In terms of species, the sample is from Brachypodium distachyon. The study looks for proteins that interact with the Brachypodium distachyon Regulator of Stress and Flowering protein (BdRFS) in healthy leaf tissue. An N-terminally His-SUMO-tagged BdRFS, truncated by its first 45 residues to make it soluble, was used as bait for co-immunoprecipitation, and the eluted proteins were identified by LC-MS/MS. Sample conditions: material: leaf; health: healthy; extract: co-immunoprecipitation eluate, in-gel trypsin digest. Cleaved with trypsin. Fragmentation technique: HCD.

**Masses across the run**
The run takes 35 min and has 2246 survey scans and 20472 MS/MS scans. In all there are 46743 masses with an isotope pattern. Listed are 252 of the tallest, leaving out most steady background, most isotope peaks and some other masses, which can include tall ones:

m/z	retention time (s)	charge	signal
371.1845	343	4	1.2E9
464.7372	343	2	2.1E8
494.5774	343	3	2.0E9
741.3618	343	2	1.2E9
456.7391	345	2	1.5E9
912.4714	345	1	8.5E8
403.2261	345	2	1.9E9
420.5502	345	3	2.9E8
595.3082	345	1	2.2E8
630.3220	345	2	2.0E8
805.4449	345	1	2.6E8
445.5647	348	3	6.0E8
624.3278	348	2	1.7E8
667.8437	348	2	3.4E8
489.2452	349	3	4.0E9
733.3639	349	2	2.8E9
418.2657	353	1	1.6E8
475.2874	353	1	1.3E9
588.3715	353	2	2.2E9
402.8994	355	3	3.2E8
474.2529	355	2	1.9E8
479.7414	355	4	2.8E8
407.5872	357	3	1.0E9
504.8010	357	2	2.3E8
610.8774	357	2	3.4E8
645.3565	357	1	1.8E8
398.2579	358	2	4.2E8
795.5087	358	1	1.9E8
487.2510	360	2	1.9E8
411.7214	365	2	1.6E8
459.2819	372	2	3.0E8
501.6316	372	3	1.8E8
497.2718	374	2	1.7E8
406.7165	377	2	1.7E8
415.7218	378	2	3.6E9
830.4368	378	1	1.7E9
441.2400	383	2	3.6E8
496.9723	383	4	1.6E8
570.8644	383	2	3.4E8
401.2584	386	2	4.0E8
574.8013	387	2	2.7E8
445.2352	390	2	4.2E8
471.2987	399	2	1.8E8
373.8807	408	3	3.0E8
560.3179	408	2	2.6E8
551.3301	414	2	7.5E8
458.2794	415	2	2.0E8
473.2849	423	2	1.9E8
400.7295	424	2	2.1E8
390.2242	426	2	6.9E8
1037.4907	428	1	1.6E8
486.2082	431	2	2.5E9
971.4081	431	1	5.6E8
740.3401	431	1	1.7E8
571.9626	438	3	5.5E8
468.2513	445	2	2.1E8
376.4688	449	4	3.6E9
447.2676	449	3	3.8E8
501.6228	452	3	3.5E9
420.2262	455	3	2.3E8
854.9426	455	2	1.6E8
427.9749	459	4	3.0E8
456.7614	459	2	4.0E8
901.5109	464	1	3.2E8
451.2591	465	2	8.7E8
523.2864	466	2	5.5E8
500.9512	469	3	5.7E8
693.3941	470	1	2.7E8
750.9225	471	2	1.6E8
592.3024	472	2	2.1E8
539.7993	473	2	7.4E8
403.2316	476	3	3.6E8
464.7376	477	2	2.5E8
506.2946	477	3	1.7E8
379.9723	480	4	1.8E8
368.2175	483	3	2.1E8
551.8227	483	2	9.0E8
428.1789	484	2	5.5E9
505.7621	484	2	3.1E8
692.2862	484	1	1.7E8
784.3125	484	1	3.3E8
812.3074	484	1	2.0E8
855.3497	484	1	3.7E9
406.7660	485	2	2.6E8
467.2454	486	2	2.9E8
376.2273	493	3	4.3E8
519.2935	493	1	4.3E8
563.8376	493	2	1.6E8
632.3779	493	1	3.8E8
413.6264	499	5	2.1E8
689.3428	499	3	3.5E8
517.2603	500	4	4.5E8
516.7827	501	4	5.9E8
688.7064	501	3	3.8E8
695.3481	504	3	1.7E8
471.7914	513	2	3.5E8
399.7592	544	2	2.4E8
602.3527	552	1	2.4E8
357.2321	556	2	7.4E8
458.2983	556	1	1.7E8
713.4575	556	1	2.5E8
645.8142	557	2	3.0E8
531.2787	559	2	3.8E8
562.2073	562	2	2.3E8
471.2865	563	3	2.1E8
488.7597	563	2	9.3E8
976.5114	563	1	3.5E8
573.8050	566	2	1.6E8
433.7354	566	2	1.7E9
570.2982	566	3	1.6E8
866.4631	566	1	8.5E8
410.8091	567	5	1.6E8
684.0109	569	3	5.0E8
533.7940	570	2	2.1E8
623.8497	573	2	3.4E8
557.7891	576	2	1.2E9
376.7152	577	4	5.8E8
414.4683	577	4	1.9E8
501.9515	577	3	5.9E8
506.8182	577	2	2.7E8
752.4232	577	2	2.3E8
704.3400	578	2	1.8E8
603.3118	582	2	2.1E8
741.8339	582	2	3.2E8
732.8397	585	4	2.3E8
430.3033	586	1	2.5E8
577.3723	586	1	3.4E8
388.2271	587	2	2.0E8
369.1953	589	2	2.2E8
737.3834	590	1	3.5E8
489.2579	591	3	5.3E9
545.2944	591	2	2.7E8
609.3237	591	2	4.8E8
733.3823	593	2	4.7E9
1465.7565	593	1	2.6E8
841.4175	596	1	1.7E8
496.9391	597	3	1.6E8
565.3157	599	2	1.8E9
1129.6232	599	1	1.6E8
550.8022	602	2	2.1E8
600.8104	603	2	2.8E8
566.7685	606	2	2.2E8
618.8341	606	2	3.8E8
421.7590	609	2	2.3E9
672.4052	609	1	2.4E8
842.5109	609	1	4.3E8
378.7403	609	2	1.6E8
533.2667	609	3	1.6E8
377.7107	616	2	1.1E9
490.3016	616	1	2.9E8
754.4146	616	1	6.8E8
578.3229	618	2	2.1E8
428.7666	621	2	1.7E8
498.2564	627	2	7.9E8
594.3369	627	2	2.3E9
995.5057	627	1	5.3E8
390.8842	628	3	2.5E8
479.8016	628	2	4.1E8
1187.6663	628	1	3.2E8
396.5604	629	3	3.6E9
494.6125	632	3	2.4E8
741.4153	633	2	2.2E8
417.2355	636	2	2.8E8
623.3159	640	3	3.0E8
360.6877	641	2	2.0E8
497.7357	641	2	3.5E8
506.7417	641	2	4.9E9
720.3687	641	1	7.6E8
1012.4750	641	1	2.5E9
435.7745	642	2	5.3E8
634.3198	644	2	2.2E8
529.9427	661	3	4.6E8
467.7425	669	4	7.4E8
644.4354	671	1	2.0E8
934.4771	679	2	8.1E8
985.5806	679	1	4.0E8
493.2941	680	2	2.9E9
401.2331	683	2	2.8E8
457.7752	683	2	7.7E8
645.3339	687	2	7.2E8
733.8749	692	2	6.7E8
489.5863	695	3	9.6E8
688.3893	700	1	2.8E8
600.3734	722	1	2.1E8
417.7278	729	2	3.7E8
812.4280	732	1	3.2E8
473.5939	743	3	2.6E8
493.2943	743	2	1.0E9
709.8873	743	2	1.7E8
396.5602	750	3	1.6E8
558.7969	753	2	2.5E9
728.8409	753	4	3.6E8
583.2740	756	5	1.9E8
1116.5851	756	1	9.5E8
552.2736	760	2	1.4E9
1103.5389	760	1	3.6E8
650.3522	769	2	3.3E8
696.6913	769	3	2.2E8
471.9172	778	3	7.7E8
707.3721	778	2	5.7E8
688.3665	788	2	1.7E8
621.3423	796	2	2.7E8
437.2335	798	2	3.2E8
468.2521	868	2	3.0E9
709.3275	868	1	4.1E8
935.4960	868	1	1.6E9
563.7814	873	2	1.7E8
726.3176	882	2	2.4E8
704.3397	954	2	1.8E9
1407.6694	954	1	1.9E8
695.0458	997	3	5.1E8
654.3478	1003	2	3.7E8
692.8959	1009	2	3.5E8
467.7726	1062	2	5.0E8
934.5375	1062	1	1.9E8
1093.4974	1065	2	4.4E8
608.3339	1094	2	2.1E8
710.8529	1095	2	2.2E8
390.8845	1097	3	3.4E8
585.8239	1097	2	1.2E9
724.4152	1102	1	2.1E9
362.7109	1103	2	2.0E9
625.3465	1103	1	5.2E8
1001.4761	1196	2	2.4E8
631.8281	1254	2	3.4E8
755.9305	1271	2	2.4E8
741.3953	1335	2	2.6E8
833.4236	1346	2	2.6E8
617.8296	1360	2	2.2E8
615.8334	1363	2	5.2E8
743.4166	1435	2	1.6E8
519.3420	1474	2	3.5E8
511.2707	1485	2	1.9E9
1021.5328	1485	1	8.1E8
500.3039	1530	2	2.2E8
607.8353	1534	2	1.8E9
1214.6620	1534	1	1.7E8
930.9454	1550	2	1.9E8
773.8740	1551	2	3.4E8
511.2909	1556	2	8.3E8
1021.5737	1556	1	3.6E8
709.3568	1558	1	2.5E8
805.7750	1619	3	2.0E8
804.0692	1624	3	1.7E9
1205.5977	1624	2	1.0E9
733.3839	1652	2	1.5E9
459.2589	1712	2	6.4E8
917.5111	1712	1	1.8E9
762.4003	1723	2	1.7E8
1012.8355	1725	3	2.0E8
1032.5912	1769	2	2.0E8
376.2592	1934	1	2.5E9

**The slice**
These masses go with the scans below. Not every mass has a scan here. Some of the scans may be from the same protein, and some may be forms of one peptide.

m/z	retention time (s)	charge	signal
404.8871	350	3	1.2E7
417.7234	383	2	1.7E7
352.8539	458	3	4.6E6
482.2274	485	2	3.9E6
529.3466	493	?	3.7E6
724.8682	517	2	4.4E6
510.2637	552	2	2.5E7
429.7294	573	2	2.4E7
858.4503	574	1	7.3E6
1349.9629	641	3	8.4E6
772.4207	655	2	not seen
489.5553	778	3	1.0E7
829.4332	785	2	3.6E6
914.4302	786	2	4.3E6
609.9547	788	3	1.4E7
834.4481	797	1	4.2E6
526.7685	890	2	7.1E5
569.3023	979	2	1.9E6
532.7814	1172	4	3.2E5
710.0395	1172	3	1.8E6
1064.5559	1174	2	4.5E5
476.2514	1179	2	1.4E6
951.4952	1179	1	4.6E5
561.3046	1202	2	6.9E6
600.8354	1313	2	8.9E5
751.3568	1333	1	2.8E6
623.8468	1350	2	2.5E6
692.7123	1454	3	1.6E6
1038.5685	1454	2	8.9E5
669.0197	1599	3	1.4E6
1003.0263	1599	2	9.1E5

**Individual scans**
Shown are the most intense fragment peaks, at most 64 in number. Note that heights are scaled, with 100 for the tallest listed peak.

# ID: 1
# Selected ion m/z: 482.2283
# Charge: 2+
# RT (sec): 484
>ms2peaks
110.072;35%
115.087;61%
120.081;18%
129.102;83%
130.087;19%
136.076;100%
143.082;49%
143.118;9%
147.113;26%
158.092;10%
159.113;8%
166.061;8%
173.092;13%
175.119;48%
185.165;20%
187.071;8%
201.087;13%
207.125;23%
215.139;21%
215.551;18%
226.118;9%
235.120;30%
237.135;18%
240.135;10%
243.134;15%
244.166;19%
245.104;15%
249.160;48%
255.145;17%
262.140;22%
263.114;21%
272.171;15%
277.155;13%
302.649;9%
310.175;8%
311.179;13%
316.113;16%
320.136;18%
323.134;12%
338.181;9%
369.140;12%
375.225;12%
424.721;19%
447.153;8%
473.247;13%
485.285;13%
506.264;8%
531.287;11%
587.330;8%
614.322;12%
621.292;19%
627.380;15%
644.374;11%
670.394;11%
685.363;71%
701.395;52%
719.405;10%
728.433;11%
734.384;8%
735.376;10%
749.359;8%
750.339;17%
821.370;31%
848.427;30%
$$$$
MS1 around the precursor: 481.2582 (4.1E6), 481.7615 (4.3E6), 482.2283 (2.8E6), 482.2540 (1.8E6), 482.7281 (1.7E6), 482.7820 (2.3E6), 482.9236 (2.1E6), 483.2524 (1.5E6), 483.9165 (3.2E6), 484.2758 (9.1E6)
Call: AAAEDMIDK
Confidence: 0.99
Source protein: Ferredoxin--nitrite reductase, chloroplastic (LOC100834109, I1IEV4)
Explained peaks: 129.10 y1-H2O; 115.09 a2; 143.08 b2; 821.37 y7; 147.11 y1; 262.14 y2; 621.29 y5; 130.09 y1-NH3; 750.34 y6; 375.23 y3; 506.26 y4

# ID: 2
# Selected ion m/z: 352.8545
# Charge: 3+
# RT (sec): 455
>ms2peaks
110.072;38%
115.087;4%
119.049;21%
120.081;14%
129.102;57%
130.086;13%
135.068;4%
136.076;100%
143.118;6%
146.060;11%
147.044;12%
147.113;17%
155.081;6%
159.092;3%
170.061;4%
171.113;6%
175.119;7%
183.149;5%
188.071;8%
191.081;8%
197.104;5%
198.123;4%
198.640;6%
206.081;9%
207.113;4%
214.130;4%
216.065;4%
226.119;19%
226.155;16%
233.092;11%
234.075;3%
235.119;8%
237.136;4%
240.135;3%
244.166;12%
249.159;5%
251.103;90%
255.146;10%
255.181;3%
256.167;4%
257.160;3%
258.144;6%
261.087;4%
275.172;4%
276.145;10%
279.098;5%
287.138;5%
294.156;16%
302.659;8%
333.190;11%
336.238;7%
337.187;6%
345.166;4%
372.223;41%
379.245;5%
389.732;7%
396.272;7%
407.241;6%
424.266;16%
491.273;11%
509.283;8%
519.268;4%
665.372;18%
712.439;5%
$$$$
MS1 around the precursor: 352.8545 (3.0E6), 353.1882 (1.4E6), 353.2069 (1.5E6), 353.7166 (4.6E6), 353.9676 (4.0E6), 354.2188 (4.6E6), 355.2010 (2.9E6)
Call: DYLGVHPQK
Confidence: 0.99
Source protein: Ferredoxin--nitrite reductase, chloroplastic (LOC100834109, I1IEV4)
Explained peaks: 136.08 immonium Y; 251.10 a2; 129.10 y1-H2O; 372.22 y3; 110.07 immonium H; 226.12 internal-PQ; 665.37 y6; 147.11 y1; 294.16 internal-GVH; 130.09 y1-NH3; 333.19 y6 2+; 491.27 y4-H2O; 255.15 y4 2+; 235.12 internal-HP; 509.28 y4; 389.73 y7 2+; 143.12 internal-LG-CO; 171.11 internal-LG; 407.24 internal-LGVH; 258.14 y2-NH3; 279.10 b2; 275.17 y2; 261.09 b2-H2O; 198.12 internal-PQ-CO; 237.14 internal-VH; 257.16 y2-H2O

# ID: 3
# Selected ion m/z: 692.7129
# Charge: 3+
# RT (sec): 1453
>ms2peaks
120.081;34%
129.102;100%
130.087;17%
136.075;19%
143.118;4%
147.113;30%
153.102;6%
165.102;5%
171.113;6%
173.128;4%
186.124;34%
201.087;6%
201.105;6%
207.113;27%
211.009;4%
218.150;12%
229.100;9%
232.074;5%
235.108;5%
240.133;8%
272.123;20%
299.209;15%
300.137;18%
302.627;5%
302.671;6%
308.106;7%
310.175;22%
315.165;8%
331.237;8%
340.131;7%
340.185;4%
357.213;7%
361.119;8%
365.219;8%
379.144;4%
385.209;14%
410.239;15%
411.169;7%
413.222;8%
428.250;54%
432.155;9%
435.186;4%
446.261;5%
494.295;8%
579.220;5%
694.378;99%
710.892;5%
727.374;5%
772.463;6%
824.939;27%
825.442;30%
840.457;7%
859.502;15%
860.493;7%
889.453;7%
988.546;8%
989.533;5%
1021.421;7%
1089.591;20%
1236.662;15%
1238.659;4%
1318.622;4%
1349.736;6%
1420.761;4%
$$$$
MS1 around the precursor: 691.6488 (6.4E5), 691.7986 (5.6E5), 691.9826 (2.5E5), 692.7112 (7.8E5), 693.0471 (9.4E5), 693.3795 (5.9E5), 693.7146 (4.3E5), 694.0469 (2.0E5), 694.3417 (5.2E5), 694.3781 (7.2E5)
Call: LGKEPMALFTESGIRDLAK
Confidence: 0.99
Source protein: Ferredoxin--nitrite reductase, chloroplastic (LOC100834109, I1IEV4)
Explained peaks: 129.10 y1-H2O; 428.25 b4; 120.08 immonium F; 825.44 y15 2+ isotope; 147.11 y1; 824.94 y15 2+; 1089.59 y10; 300.14 internal-PMA; 130.09 y1-NH3; 410.24 b4-H2O; 1236.66 y11; 859.50 y8; 299.21 b3; 218.15 y2; 413.22 internal-PMAL; 331.24 y3; 988.55 y9; 315.17 internal-GKE; 840.46 b8; 889.45 y16 2+; 772.46 y7; 153.10 b2-H2O; 1349.74 y12; 171.11 b2; 727.37 b7; 710.89 y13 2+; 446.26 y4; 1420.76 y13; 143.12 a2

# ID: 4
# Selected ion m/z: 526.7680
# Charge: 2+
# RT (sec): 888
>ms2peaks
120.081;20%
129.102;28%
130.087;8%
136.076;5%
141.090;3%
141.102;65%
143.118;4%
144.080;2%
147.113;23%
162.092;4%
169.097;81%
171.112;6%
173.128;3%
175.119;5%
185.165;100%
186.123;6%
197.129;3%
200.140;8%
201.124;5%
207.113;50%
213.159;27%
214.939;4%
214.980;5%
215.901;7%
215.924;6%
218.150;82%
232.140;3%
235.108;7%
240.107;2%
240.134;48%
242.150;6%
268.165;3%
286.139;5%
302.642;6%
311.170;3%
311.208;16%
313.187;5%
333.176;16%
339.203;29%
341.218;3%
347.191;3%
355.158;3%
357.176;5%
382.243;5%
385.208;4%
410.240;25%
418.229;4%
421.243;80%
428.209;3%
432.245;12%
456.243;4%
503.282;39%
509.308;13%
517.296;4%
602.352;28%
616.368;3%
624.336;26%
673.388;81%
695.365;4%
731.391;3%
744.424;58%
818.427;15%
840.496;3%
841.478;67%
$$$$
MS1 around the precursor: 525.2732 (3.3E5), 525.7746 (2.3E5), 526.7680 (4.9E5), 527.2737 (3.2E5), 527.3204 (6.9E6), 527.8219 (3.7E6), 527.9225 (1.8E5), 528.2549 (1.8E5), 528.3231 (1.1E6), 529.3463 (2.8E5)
Call: SFSDVVAEAK
Confidence: 0.99
Source protein: ACT domain-containing protein (LOC100835465, I1IP61)
Explained peaks: 218.15 y2; 207.11 a2; 129.10 y1-H2O; 147.11 y1; 120.08 immonium F; 818.43 y8; 130.09 y1-NH3; 200.14 y2-H2O; 235.11 b2; 201.12 y2-NH3; 517.30 y5; 418.23 y4; 731.39 y7; 616.37 y6; 347.19 y3

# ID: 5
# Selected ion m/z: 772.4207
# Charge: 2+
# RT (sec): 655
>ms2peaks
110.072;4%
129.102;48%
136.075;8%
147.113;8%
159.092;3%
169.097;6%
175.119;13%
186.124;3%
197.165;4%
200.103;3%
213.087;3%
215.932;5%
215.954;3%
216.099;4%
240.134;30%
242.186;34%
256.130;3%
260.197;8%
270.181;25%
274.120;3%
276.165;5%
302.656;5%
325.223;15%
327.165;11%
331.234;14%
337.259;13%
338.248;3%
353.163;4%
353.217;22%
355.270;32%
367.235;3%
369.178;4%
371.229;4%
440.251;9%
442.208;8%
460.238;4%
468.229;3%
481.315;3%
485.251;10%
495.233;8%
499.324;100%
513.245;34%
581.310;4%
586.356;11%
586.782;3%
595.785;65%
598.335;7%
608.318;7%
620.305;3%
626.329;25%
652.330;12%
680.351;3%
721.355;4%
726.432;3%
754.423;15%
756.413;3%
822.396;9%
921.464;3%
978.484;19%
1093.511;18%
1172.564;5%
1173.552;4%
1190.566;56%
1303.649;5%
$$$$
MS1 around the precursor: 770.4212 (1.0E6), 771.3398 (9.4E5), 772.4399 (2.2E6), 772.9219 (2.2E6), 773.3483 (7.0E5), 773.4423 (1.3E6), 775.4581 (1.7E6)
Call: LKLPNGVTTSEQTR
Confidence: 0.90
Source protein: Ferredoxin--nitrite reductase, chloroplastic (LOC100834109, I1IEV4)
Explained peaks: 242.19 b2; 355.27 b3; 626.33 b12-NH3 2+; 353.22 b7-NH3 2+; 978.48 y9; 337.26 b3-H2O; 175.12 y1; 822.40 y7; 1172.56 y11-NH3; 276.17 y2; 721.36 y6; 586.78 y11-NH3 2+; 921.46 y8; 620.31 y5; 338.25 b3-NH3

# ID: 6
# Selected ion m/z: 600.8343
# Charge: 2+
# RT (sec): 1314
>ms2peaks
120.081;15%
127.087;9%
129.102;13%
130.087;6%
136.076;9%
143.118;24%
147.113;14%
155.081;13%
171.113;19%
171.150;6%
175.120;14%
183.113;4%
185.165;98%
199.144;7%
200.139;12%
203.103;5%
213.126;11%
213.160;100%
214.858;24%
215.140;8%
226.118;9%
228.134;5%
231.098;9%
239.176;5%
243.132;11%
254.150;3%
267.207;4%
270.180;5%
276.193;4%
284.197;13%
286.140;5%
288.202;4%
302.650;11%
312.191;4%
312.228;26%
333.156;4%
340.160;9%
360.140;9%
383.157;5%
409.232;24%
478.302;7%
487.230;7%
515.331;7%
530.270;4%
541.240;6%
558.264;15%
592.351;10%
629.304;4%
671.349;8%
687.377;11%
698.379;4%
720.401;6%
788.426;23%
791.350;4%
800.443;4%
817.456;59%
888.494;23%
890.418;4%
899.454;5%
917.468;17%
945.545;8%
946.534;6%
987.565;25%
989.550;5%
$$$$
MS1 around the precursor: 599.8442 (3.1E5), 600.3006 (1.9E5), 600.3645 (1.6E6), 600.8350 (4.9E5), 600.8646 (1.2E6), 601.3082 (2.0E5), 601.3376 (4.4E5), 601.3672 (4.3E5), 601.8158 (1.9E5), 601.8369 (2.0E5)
Call: GLLETGDNILR
Confidence: 0.98
Source protein: ACT domain-containing protein (LOC100835465, I1IP61)
Explained peaks: 143.12 a2; 788.43 y7; 171.11 b2; 917.47 y8; 175.12 y1; 284.20 b3; 687.38 y6; 515.33 y4; 899.45 y8-H2O; 288.20 y2

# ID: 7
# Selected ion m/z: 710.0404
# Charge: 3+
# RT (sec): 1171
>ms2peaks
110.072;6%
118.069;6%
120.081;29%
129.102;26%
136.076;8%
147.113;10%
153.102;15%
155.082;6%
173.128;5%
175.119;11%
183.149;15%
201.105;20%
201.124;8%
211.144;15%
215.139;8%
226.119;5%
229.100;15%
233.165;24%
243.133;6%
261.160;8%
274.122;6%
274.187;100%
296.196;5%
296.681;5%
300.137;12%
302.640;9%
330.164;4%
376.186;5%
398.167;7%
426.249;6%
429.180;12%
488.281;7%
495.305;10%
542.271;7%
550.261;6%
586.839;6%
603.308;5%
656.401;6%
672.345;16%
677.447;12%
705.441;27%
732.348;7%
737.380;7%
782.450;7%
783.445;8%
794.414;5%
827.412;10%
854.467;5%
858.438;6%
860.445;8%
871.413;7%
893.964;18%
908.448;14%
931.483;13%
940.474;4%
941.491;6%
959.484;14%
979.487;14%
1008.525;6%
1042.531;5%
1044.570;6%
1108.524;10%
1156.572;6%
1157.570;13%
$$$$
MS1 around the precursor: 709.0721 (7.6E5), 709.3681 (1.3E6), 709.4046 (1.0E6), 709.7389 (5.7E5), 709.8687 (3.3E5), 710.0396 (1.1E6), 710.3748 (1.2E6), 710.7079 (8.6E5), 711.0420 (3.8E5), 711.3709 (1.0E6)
Call: IPMAEIDADKLAKEDVDVR
Confidence: 0.99
Source protein: Ferredoxin--nitrite reductase, chloroplastic (LOC100834109, I1IEV4)
Explained peaks: 274.19 y2; 893.96 y16 2+; 672.35 y18 3+; 211.14 b2; 183.15 a2; 959.48 y17 2+; 931.48 y8; 300.14 internal-PMA; 429.18 internal-PMAE; 175.12 y1; 860.45 y7; 732.35 y6; 542.27 b5; 488.28 y4; 737.38 y13 2+; 1044.57 y9; 858.44 y15 2+; 586.84 y10 2+; 603.31 y5

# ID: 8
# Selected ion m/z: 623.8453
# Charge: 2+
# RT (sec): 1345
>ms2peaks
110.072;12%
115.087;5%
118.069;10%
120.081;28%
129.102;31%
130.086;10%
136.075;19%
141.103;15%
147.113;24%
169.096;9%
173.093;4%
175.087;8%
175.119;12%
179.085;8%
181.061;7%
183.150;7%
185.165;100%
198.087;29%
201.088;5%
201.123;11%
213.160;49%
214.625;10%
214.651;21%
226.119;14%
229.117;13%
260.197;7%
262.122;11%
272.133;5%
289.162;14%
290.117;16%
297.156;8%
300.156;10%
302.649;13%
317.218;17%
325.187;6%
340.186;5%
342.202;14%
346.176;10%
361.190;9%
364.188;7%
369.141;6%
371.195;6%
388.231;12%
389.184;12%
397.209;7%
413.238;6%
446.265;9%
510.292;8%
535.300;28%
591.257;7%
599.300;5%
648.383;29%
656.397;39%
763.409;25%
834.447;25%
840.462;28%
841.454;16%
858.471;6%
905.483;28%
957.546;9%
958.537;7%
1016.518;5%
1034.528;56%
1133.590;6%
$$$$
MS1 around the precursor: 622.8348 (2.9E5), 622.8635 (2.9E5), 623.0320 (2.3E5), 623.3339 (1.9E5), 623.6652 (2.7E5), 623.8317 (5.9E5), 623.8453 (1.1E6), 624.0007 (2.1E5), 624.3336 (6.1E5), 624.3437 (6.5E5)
Call: IVEAADIFVGGR
Confidence: 0.99
Source protein: Ferredoxin--nitrite reductase, chloroplastic (LOC100834109, I1IEV4)
Explained peaks: 185.17 a2; 1034.53 y10; 213.16 b2; 648.38 y6; 120.08 immonium F; 535.30 y5; 905.48 y9; 834.45 y8; 763.41 y7; 841.45 b8-H2O; 289.16 y3; 342.20 b3; 229.12 internal-VE; 388.23 y4; 175.12 y1; 201.12 internal-VE-CO; 300.16 internal-VEA; 371.20 internal-VEAA; 1133.59 y11; 413.24 b4; 201.09 internal-EA; 599.30 b6; 272.13 y3-NH3; 1016.52 y10-H2O; 173.09 internal-EA-CO

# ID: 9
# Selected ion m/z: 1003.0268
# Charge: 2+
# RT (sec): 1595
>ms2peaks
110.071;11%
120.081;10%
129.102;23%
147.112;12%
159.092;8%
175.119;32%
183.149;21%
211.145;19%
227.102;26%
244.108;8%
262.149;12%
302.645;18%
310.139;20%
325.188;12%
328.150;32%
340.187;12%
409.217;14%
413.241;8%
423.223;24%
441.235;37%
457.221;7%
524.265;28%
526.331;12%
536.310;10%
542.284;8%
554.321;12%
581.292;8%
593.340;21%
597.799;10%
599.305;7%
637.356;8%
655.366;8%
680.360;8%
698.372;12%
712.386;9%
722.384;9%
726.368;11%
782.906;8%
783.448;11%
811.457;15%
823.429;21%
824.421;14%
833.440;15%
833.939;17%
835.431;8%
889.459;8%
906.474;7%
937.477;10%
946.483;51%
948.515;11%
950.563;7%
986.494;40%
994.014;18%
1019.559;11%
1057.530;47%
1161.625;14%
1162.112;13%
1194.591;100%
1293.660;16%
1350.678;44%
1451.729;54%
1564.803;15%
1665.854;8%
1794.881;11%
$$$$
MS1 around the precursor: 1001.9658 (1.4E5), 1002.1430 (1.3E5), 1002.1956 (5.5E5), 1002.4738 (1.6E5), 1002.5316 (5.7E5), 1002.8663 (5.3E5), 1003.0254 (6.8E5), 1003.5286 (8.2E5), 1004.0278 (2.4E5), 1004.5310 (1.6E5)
Call: IPETLTGVHAYTEALFSR
Confidence: 0.99
Source protein: Dehydroascorbate reductase (LOC100823882, I1HMD7)
Explained peaks: 1194.59 y10; 1451.73 y13; 946.48 y17 2+; 1057.53 y9; 1350.68 y12; 986.49 y8; 441.24 b4; 175.12 y1; 328.15 internal-PET; 227.10 internal-PE; 423.22 b4-H2O; 593.34 y5; 183.15 a2; 823.43 y7; 310.14 internal-PET-H2O; 211.15 b2; 994.01 precursor-H2O 2+; 833.94 y15 2+ isotope; 1293.66 y11; 833.44 y15 2+; 811.46 b8; 1564.80 y14; 409.22 y3; 824.42 y15-H2O 2+; 554.32 b5; 262.15 y2; 340.19 b3; 948.52 b9; 110.07 immonium H; 726.37 y13 2+; 1019.56 b10; 937.48 y17-H2O 2+; 536.31 b5-H2O; 120.08 immonium F; 597.80 y10 2+; 722.38 y6; 712.39 b7; 1665.85 y15; 413.24 a4; 542.28 internal-PETLT; 655.37 b6; 637.36 b6-H2O; 782.91 y14 2+; 599.31 internal-PETLTG

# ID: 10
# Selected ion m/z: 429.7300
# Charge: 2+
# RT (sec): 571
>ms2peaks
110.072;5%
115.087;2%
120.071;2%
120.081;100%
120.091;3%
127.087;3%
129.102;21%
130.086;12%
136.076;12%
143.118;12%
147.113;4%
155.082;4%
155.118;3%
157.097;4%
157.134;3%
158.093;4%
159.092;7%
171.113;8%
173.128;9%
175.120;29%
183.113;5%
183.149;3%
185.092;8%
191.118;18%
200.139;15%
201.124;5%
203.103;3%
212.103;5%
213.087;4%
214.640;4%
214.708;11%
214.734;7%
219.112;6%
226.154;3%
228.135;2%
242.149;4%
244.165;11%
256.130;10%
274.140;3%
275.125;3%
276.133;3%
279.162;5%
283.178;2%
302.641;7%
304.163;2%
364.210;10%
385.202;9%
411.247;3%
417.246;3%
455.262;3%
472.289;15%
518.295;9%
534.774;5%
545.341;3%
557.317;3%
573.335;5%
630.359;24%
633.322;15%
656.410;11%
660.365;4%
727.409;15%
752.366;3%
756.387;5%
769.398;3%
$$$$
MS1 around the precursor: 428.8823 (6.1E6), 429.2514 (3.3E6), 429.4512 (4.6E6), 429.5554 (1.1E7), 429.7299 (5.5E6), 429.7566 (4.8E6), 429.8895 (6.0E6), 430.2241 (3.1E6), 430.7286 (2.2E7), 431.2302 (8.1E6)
Call: MPGGVLER
Confidence: 0.90
Source protein: Ferredoxin--nitrite reductase, chloroplastic (LOC100834109, I1IEV4)
Explained peaks: 175.12 y1; 630.36 y6; 727.41 y7; 364.21 y7 2+; 573.34 y5; 158.09 y1-NH3; 417.25 y3; 304.16 y2

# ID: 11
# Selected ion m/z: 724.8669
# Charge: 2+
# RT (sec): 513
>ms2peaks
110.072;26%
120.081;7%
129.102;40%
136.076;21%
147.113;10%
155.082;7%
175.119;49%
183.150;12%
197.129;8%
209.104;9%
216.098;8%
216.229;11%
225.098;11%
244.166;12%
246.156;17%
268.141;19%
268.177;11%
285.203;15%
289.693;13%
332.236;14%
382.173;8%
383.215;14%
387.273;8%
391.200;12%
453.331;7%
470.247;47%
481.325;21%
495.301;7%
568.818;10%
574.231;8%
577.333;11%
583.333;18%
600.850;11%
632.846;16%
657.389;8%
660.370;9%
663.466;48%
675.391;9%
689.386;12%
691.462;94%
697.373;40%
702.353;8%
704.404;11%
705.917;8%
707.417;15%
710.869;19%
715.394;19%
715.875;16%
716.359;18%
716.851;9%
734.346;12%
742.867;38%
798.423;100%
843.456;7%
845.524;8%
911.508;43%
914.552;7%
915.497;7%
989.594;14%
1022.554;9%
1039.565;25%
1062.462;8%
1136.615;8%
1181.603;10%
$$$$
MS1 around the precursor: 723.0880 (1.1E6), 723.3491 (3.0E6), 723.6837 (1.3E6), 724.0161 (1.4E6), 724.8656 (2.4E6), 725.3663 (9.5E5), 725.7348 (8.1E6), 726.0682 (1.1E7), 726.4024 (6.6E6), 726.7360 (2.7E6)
Call: unidentified
Some peaks fit a peptide that may have been co-isolated: KRPVPIPGSGM[+15.9949]QLTNISHAR, 3+, precursor 725.74. Ions: 175.12 y1; 246.16 y2; 285.20 b2; 383.22 y3; 470.25 y4; 481.33 b4; 583.33 y5; 691.46 b6; 697.37 y6; 798.42 y7; 911.51 y8; 989.59 b10; 1039.57 y9

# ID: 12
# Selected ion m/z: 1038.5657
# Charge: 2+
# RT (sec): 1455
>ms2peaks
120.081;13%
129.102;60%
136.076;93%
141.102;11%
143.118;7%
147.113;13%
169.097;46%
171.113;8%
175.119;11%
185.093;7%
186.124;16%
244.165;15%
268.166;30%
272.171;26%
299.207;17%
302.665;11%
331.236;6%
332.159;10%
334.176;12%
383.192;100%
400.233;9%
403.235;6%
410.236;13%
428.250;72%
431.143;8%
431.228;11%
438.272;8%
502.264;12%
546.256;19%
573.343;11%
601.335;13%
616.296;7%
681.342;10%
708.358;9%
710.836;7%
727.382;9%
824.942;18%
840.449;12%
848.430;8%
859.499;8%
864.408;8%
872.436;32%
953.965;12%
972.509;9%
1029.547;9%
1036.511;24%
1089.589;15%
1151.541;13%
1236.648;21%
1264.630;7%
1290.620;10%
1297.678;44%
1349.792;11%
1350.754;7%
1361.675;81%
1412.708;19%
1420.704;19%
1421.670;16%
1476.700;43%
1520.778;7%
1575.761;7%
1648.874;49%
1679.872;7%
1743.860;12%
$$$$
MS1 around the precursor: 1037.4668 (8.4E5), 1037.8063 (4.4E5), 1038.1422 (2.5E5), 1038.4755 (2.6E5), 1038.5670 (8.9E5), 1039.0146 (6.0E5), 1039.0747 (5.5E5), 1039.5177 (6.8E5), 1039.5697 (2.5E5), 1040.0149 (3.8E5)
Same neutral mass as scan 3, in a different charge state and at about the same time. Shared peaks include that scan's b4, b7, y1, y3, y8, y10, y11 and y15 2+.
Call: LGKEPMALFTESGIRDLAK
Confidence: 0.99
Source protein: Ferredoxin--nitrite reductase, chloroplastic (LOC100834109, I1IEV4)
Explained peaks: 1361.68 b13; 428.25 b4; 129.10 y1-H2O; 1648.87 y15; 1236.65 y11; 824.94 y15 2+; 299.21 b3; 1089.59 y10; 120.08 immonium F; 410.24 b4-H2O; 147.11 y1; 681.34 b13 2+; 727.38 b7; 1029.55 precursor-H2O 2+; 859.50 y8; 171.11 b2; 143.12 a2; 331.24 y3
Another precursor seems to contribute: GIYPAVDPLDSTSTM[+15.9949]LQPR, 2+, precursor 1039.02. Ions: 175.12 y1; 272.17 y2; 334.18 b3; 400.23 y3; 431.23 b4; 502.26 b5; 601.34 b6; 848.43 y7; 1036.51 y9; 1151.54 y10; 1476.70 y13; 1575.76 y14; 1743.86 y16

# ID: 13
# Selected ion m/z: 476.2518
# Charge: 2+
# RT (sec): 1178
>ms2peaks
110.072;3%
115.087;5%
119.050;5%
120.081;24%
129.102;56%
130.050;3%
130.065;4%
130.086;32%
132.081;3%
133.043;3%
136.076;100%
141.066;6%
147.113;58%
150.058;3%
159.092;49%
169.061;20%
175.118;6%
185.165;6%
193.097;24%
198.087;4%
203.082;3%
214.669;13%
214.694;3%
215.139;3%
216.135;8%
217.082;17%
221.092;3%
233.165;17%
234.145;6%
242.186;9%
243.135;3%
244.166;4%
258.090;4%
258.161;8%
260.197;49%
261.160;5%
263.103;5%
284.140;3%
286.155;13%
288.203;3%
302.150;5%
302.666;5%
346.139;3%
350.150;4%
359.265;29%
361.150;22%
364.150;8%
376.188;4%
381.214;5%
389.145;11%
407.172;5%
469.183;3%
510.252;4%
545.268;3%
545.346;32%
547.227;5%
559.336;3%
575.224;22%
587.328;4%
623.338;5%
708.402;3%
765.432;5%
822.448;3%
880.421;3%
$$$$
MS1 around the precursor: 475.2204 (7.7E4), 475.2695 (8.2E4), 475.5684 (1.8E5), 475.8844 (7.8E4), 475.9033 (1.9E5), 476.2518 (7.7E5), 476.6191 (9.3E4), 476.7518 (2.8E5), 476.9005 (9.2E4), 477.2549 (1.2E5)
Call: EGGYWVLK
Confidence: 0.99
Source protein: Ferredoxin--nitrite reductase, chloroplastic (LOC100834109, I1IEV4)
Explained peaks: 136.08 immonium Y; 147.11 y1; 129.10 y1-H2O; 159.09 immonium W; 260.20 y2; 545.35 y4; 130.09 y1-NH3; 359.27 y3; 193.10 internal-GY-CO; 575.22 b5-H2O; 169.06 b2-H2O; 286.16 internal-WV; 389.15 b4-H2O; 242.19 y2-H2O; 258.16 internal-WV-CO; 407.17 internal-GYW; 765.43 y6; 350.15 internal-YW; 221.09 internal-GY; 708.40 y5; 822.45 y7

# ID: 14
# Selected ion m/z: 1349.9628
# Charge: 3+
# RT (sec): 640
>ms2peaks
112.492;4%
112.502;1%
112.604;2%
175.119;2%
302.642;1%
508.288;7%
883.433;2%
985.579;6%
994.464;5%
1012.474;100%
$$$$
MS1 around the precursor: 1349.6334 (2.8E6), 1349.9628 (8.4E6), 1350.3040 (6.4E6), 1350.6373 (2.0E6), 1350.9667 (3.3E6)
Call: unassigned

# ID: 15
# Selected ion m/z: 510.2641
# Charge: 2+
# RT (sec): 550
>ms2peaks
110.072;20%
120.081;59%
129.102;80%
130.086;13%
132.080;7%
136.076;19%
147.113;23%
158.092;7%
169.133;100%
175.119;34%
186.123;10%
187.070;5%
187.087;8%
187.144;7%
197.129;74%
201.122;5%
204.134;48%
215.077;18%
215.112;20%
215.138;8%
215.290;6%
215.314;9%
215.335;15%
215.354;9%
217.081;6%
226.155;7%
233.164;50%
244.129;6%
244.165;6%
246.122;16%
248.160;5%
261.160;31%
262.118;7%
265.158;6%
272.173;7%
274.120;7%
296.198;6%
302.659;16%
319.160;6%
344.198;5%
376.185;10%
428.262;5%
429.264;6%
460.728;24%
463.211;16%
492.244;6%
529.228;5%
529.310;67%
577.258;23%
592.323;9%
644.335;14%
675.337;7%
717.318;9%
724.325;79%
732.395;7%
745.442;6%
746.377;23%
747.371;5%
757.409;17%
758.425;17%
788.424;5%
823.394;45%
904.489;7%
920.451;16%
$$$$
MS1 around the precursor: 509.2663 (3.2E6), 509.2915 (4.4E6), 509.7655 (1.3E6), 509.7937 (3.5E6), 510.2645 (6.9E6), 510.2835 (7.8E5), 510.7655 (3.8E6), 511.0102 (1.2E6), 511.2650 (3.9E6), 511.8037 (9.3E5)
Call: VPVFNSGDGK
Confidence: 0.99
Source protein: Dehydroascorbate reductase (LOC100823882, I1HMD7)
Explained peaks: 169.13 a2; 129.10 y1-H2O; 724.33 y7; 197.13 b2; 120.08 immonium F; 204.13 y2; 823.39 y8; 460.73 y9 2+; 147.11 y1; 577.26 y6; 920.45 y9; 463.21 y5; 644.34 b6; 130.09 y1-NH3; 376.19 y4; 186.12 y2-H2O; 262.12 internal-FN; 319.16 y3; 296.20 b3; 344.20 internal-PVF

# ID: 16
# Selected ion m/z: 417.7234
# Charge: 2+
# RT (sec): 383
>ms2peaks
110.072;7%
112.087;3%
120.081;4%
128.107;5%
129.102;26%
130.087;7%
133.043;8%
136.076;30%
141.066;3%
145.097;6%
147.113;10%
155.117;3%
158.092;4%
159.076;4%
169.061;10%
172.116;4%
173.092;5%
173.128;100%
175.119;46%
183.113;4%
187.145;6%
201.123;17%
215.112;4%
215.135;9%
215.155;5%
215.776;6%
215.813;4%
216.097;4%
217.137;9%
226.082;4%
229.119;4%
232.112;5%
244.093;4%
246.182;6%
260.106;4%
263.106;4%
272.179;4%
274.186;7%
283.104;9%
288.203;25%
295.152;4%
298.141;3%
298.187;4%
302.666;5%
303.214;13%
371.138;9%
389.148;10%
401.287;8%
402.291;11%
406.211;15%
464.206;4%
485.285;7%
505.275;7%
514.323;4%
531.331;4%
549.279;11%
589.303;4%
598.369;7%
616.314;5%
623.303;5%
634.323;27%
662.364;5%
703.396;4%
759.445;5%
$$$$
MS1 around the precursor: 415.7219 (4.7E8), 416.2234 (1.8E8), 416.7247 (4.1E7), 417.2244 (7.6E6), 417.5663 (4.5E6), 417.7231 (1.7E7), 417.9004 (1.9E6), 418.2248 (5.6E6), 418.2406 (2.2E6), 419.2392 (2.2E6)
Call: TVEVC[+57.0215]VK
Confidence: 0.99
Source protein: Dehydroascorbate reductase (LOC100823882, I1HMD7)
Explained peaks: 173.13 a2; 634.32 y5; 129.10 y1-H2O; 201.12 b2; 406.21 y3; 389.15 internal-EVC[+57.0215]; 147.11 y1; 371.14 internal-EVC[+57.0215]-H2O; 133.04 immonium C(cam); 130.09 y1-NH3; 505.28 y4; 246.18 y2; 616.31 y5-H2O; 183.11 b2-H2O

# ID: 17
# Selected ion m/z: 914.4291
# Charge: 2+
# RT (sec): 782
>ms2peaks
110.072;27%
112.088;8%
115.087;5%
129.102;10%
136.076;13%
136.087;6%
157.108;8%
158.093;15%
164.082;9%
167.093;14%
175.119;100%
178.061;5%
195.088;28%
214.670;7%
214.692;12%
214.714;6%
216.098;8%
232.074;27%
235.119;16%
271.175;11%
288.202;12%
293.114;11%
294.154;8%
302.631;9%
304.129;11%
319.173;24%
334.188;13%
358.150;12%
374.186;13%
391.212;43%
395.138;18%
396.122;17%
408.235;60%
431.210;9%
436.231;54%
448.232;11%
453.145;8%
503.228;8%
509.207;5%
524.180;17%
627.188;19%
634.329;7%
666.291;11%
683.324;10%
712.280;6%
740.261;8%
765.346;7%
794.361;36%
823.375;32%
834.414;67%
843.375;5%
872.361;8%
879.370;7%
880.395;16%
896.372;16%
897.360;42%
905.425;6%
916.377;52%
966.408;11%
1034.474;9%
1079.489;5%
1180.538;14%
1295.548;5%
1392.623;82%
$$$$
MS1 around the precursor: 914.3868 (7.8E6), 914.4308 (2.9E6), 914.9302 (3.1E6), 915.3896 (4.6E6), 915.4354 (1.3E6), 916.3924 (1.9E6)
Call: AAVGHPDTLGDC[+57.0215]PFSQR
Confidence: 0.99
Source protein: Dehydroascorbate reductase (LOC100823882, I1HMD7)
Explained peaks: 175.12 y1; 1392.62 y12; 408.24 a5; 436.23 b5; 794.36 y6; 110.07 immonium H; 158.09 y1-NH3; 1180.54 y10; 966.41 y8; 1034.47 b11; 112.09 immonium R-NH3; 294.15 internal-VGH; 157.11 y1-H2O; 765.35 y13 2+; 634.33 y5; 905.43 precursor-H2O 2+; 1295.55 y11; 1079.49 y9; 115.09 a2; 843.38 y15 2+

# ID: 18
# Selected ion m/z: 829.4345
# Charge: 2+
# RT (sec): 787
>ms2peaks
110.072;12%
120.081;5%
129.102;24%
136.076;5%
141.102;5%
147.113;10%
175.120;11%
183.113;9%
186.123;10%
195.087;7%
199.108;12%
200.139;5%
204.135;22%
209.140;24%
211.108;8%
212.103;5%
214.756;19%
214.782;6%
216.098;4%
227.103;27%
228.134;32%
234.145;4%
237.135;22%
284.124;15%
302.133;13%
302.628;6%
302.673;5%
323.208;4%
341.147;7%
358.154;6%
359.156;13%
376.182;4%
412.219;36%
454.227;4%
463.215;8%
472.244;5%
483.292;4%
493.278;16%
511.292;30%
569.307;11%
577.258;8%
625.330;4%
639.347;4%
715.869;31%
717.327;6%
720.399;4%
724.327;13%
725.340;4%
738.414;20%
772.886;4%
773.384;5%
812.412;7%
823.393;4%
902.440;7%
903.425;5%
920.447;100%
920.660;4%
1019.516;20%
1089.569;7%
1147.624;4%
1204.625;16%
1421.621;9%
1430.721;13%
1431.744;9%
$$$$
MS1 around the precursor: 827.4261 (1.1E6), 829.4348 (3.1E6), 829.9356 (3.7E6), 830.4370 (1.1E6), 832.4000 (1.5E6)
Relative to scan 15, the neutral mass is about 638.34 Da heavier. The peaks in common include scan 15's y1, y2, y4, y5, y6, y7, y8 and y9.
Call: INPEGKVPVFNSGDGK
Confidence: 0.99
Source protein: Dehydroascorbate reductase (LOC100823882, I1HMD7)
Explained peaks: 920.45 y9; 412.22 internal-PEGK; 228.13 b2; 715.87 y14 2+; 227.10 internal-PE; 129.10 y1-H2O; 204.14 y2; 1019.52 y10; 738.41 b7; 1204.63 y12; 284.12 internal-PEG; 724.33 y7; 1430.72 y14; 302.13 y3-NH3; 359.16 y4-NH3; 199.11 internal-PE-CO; 147.11 y1; 186.12 y2-H2O; 577.26 y6; 211.11 b2-NH3; 463.22 y5; 341.15 internal-NPE; 902.44 y9-H2O; 903.43 y9-NH3; 200.14 a2; 120.08 immonium F; 212.10 internal-NP; 773.38 y15 2+ isotope; 772.89 y15 2+; 454.23 b4; 1147.62 y11; 720.40 b7-H2O; 823.39 y8; 376.18 y4; 639.35 b6

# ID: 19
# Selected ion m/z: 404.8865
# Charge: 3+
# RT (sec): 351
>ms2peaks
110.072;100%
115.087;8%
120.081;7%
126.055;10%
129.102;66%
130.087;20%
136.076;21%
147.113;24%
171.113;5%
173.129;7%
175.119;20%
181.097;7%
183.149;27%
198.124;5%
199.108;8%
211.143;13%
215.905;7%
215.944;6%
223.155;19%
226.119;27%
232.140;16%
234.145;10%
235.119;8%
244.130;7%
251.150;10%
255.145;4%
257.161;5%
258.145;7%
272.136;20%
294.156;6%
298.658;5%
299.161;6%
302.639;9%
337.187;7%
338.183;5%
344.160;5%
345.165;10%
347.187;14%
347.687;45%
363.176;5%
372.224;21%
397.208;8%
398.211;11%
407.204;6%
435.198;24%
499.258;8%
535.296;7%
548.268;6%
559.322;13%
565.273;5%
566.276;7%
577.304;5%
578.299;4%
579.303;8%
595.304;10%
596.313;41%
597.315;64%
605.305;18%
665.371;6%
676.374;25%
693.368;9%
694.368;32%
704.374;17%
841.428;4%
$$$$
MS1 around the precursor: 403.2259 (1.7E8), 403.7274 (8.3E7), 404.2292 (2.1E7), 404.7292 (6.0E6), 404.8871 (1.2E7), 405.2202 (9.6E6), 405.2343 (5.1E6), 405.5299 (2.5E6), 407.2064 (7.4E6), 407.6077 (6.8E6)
Relative to scan 2, the neutral mass is about 156.10 Da heavier. Shared peaks include that scan's y1, y3, y4 2+ and y6. Shifted by that mass: that scan's b2 to 435.20 (b3 here).
Call: RDYLGVHPQK
Confidence: 0.99
Source protein: Ferredoxin--nitrite reductase, chloroplastic (LOC100834109, I1IEV4)
Explained peaks: 110.07 immonium H; 129.10 y1-H2O; 676.37 a6; 435.20 b3; 147.11 y1; 372.22 y3; 136.08 immonium Y; 272.14 b2; 130.09 y1-NH3; 605.31 b5; 704.37 b6; 258.15 y2-NH3; 294.16 internal-GVH; 407.20 a3; 665.37 y6; 363.18 internal-HPQ; 257.16 y2-H2O; 841.43 b7; 255.15 y4 2+

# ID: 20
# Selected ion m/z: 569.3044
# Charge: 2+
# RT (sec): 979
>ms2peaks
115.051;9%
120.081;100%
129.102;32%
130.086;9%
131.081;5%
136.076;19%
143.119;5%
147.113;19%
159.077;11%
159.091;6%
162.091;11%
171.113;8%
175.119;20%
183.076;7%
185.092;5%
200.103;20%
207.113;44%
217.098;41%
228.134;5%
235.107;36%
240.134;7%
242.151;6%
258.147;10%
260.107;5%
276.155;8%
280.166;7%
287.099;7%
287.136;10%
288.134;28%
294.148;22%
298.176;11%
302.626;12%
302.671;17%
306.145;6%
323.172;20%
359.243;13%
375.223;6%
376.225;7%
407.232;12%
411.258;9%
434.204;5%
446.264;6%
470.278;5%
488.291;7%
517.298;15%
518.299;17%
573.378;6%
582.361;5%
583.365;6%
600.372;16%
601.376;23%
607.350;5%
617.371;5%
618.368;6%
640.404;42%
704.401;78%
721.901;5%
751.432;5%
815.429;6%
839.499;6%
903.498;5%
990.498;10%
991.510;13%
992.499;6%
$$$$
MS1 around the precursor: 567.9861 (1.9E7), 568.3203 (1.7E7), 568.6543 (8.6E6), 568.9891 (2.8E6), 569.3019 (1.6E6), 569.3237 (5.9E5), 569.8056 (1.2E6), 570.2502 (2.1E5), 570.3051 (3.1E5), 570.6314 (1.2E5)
Call: FSAQPSLLM[+15.9949]K
Confidence: 0.99
Source protein: Ferredoxin--nitrite reductase, chloroplastic (LOC100834109, I1IEV4)
Explained peaks: 120.08 immonium F; 704.40 y6; 207.11 a2; 640.40 y6-CH4SO; 217.10 b2-H2O; 235.11 b2; 129.10 y1-H2O; 288.13 b3-H2O; 294.15 y2; 200.10 internal-AQ; 147.11 y1; 407.23 y3; 159.08 internal-SA; 298.18 internal-PSL; 287.14 internal-SAQ; 411.26 internal-PSLL; 130.09 y1-NH3; 280.17 internal-PSL-H2O; 306.15 b3; 815.43 y7-NH3; 839.50 y8-CH4SO; 131.08 internal-SA-CO; 607.35 y5; 434.20 b4; 185.09 internal-PS; 903.50 y8
Another precursor seems to contribute: KGVTTIIGGGDSVAAVEK, 3+, precursor 567.99. Ions: 276.16 y2; 375.22 y3; 446.26 y4; 517.30 y5; 600.37 b6

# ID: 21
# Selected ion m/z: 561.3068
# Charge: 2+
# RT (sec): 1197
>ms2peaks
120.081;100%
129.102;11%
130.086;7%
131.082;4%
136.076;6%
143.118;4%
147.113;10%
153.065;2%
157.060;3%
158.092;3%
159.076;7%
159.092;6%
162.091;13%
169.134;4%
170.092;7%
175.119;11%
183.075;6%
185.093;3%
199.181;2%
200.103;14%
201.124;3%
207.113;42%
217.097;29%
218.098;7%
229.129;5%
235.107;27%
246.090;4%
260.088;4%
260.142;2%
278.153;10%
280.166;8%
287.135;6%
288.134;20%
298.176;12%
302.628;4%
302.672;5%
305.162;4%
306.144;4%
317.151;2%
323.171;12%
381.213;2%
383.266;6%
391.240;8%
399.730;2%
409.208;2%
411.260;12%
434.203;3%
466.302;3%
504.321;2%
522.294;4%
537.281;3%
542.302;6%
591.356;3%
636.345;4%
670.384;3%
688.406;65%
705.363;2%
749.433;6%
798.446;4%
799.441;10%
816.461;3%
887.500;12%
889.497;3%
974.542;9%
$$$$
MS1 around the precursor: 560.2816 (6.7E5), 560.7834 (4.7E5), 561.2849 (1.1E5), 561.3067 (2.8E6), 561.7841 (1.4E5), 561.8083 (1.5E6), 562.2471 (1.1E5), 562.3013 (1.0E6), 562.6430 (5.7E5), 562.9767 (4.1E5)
Against scan 20, the neutral mass is about 16.00 Da lighter. Shared peaks include that scan's b2, b3, b4 and y1. Shifted by that mass: that scan's y2 to 278.15, y3 to 391.24, y5 to 591.36, y6 to 688.41, y8 to 887.50.
Call: FSAQPSLLMK
Confidence: 0.99
Source protein: Ferredoxin--nitrite reductase, chloroplastic (LOC100834109, I1IEV4)
Explained peaks: 120.08 immonium F; 688.41 y6; 207.11 a2; 217.10 b2-H2O; 235.11 b2; 288.13 b3-H2O; 200.10 internal-AQ; 887.50 y8; 298.18 internal-PSL; 411.26 internal-PSLL; 129.10 y1-H2O; 278.15 y2; 799.44 y7-NH3; 147.11 y1; 974.54 y9; 391.24 y3; 280.17 internal-PSL-H2O; 159.08 internal-SA; 218.10 b2-H2O isotope; 130.09 y1-NH3; 287.14 internal-SAQ; 542.30 internal-PSLLM; 131.08 internal-SA-CO; 306.14 b3; 798.45 y7-H2O; 185.09 internal-PS; 201.12 internal-SL; 591.36 y5; 816.46 y7; 434.20 b4; 260.14 y2-H2O; 399.73 y7-H2O 2+; 504.32 y4

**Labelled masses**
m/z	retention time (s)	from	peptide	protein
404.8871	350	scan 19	RDYLGVHPQK	Ferredoxin--nitrite reductase, chloroplastic (I1IEV4)
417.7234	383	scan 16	TVEVC[+57.0215]VK	Dehydroascorbate reductase (I1HMD7)
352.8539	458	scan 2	DYLGVHPQK	Ferredoxin--nitrite reductase, chloroplastic (I1IEV4)
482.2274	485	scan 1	AAAEDMIDK	Ferredoxin--nitrite reductase, chloroplastic (I1IEV4)
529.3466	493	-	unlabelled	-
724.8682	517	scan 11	unlabelled	-
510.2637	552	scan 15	VPVFNSGDGK	Dehydroascorbate reductase (I1HMD7)
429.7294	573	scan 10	MPGGVLER	Ferredoxin--nitrite reductase, chloroplastic (I1IEV4)
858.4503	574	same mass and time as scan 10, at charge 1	MPGGVLER	Ferredoxin--nitrite reductase, chloroplastic (I1IEV4)
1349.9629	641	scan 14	unlabelled	-
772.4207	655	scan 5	LKLPNGVTTSEQTR	Ferredoxin--nitrite reductase, chloroplastic (I1IEV4)
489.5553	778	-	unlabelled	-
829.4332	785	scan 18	INPEGKVPVFNSGDGK	Dehydroascorbate reductase (I1HMD7)
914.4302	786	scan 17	AAVGHPDTLGDC[+57.0215]PFSQR	Dehydroascorbate reductase (I1HMD7)
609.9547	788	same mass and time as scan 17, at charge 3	AAVGHPDTLGDC[+57.0215]PFSQR	Dehydroascorbate reductase (I1HMD7)
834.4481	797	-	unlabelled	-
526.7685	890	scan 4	SFSDVVAEAK	ACT domain-containing protein (I1IP61)
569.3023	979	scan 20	FSAQPSLLM[+15.9949]K	Ferredoxin--nitrite reductase, chloroplastic (I1IEV4)
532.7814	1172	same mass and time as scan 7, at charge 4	IPMAEIDADKLAKEDVDVR	Ferredoxin--nitrite reductase, chloroplastic (I1IEV4)
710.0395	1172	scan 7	IPMAEIDADKLAKEDVDVR	Ferredoxin--nitrite reductase, chloroplastic (I1IEV4)
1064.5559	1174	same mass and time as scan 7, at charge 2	IPMAEIDADKLAKEDVDVR	Ferredoxin--nitrite reductase, chloroplastic (I1IEV4)
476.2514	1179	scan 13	EGGYWVLK	Ferredoxin--nitrite reductase, chloroplastic (I1IEV4)
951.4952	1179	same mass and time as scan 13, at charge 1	EGGYWVLK	Ferredoxin--nitrite reductase, chloroplastic (I1IEV4)
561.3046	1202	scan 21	FSAQPSLLMK	Ferredoxin--nitrite reductase, chloroplastic (I1IEV4)
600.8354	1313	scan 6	GLLETGDNILR	ACT domain-containing protein (I1IP61)
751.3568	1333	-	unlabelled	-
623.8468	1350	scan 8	IVEAADIFVGGR	Ferredoxin--nitrite reductase, chloroplastic (I1IEV4)
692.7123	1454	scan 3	LGKEPMALFTESGIRDLAK	Ferredoxin--nitrite reductase, chloroplastic (I1IEV4)
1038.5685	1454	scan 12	LGKEPMALFTESGIRDLAK	Ferredoxin--nitrite reductase, chloroplastic (I1IEV4)
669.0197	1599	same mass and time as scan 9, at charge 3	IPETLTGVHAYTEALFSR	Dehydroascorbate reductase (I1HMD7)
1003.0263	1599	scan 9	IPETLTGVHAYTEALFSR	Dehydroascorbate reductase (I1HMD7)

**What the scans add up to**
- Scans 1, 2, 3, 5, 7, 8, 10, 12, 13, 19, 20 and 21: 10 peptides of Ferredoxin--nitrite reductase, chloroplastic (LOC100834109, I1IEV4). These scans cover residues 66-73, 88-125, 146-159, 366-382, 387-396, 462-471 and 543-554 of its 598 residues.
- Scans 4 and 6: 2 peptides of ACT domain-containing protein (LOC100835465, I1IP61). These scans cover residues 717-727 and 748-757 of its 918 residues.
- Scans 9, 15, 16, 17 and 18: 5 peptides of Dehydroascorbate reductase (LOC100823882, I1HMD7). These scans cover residues 2-25, 54-69 and 173-190 of its 213 residues.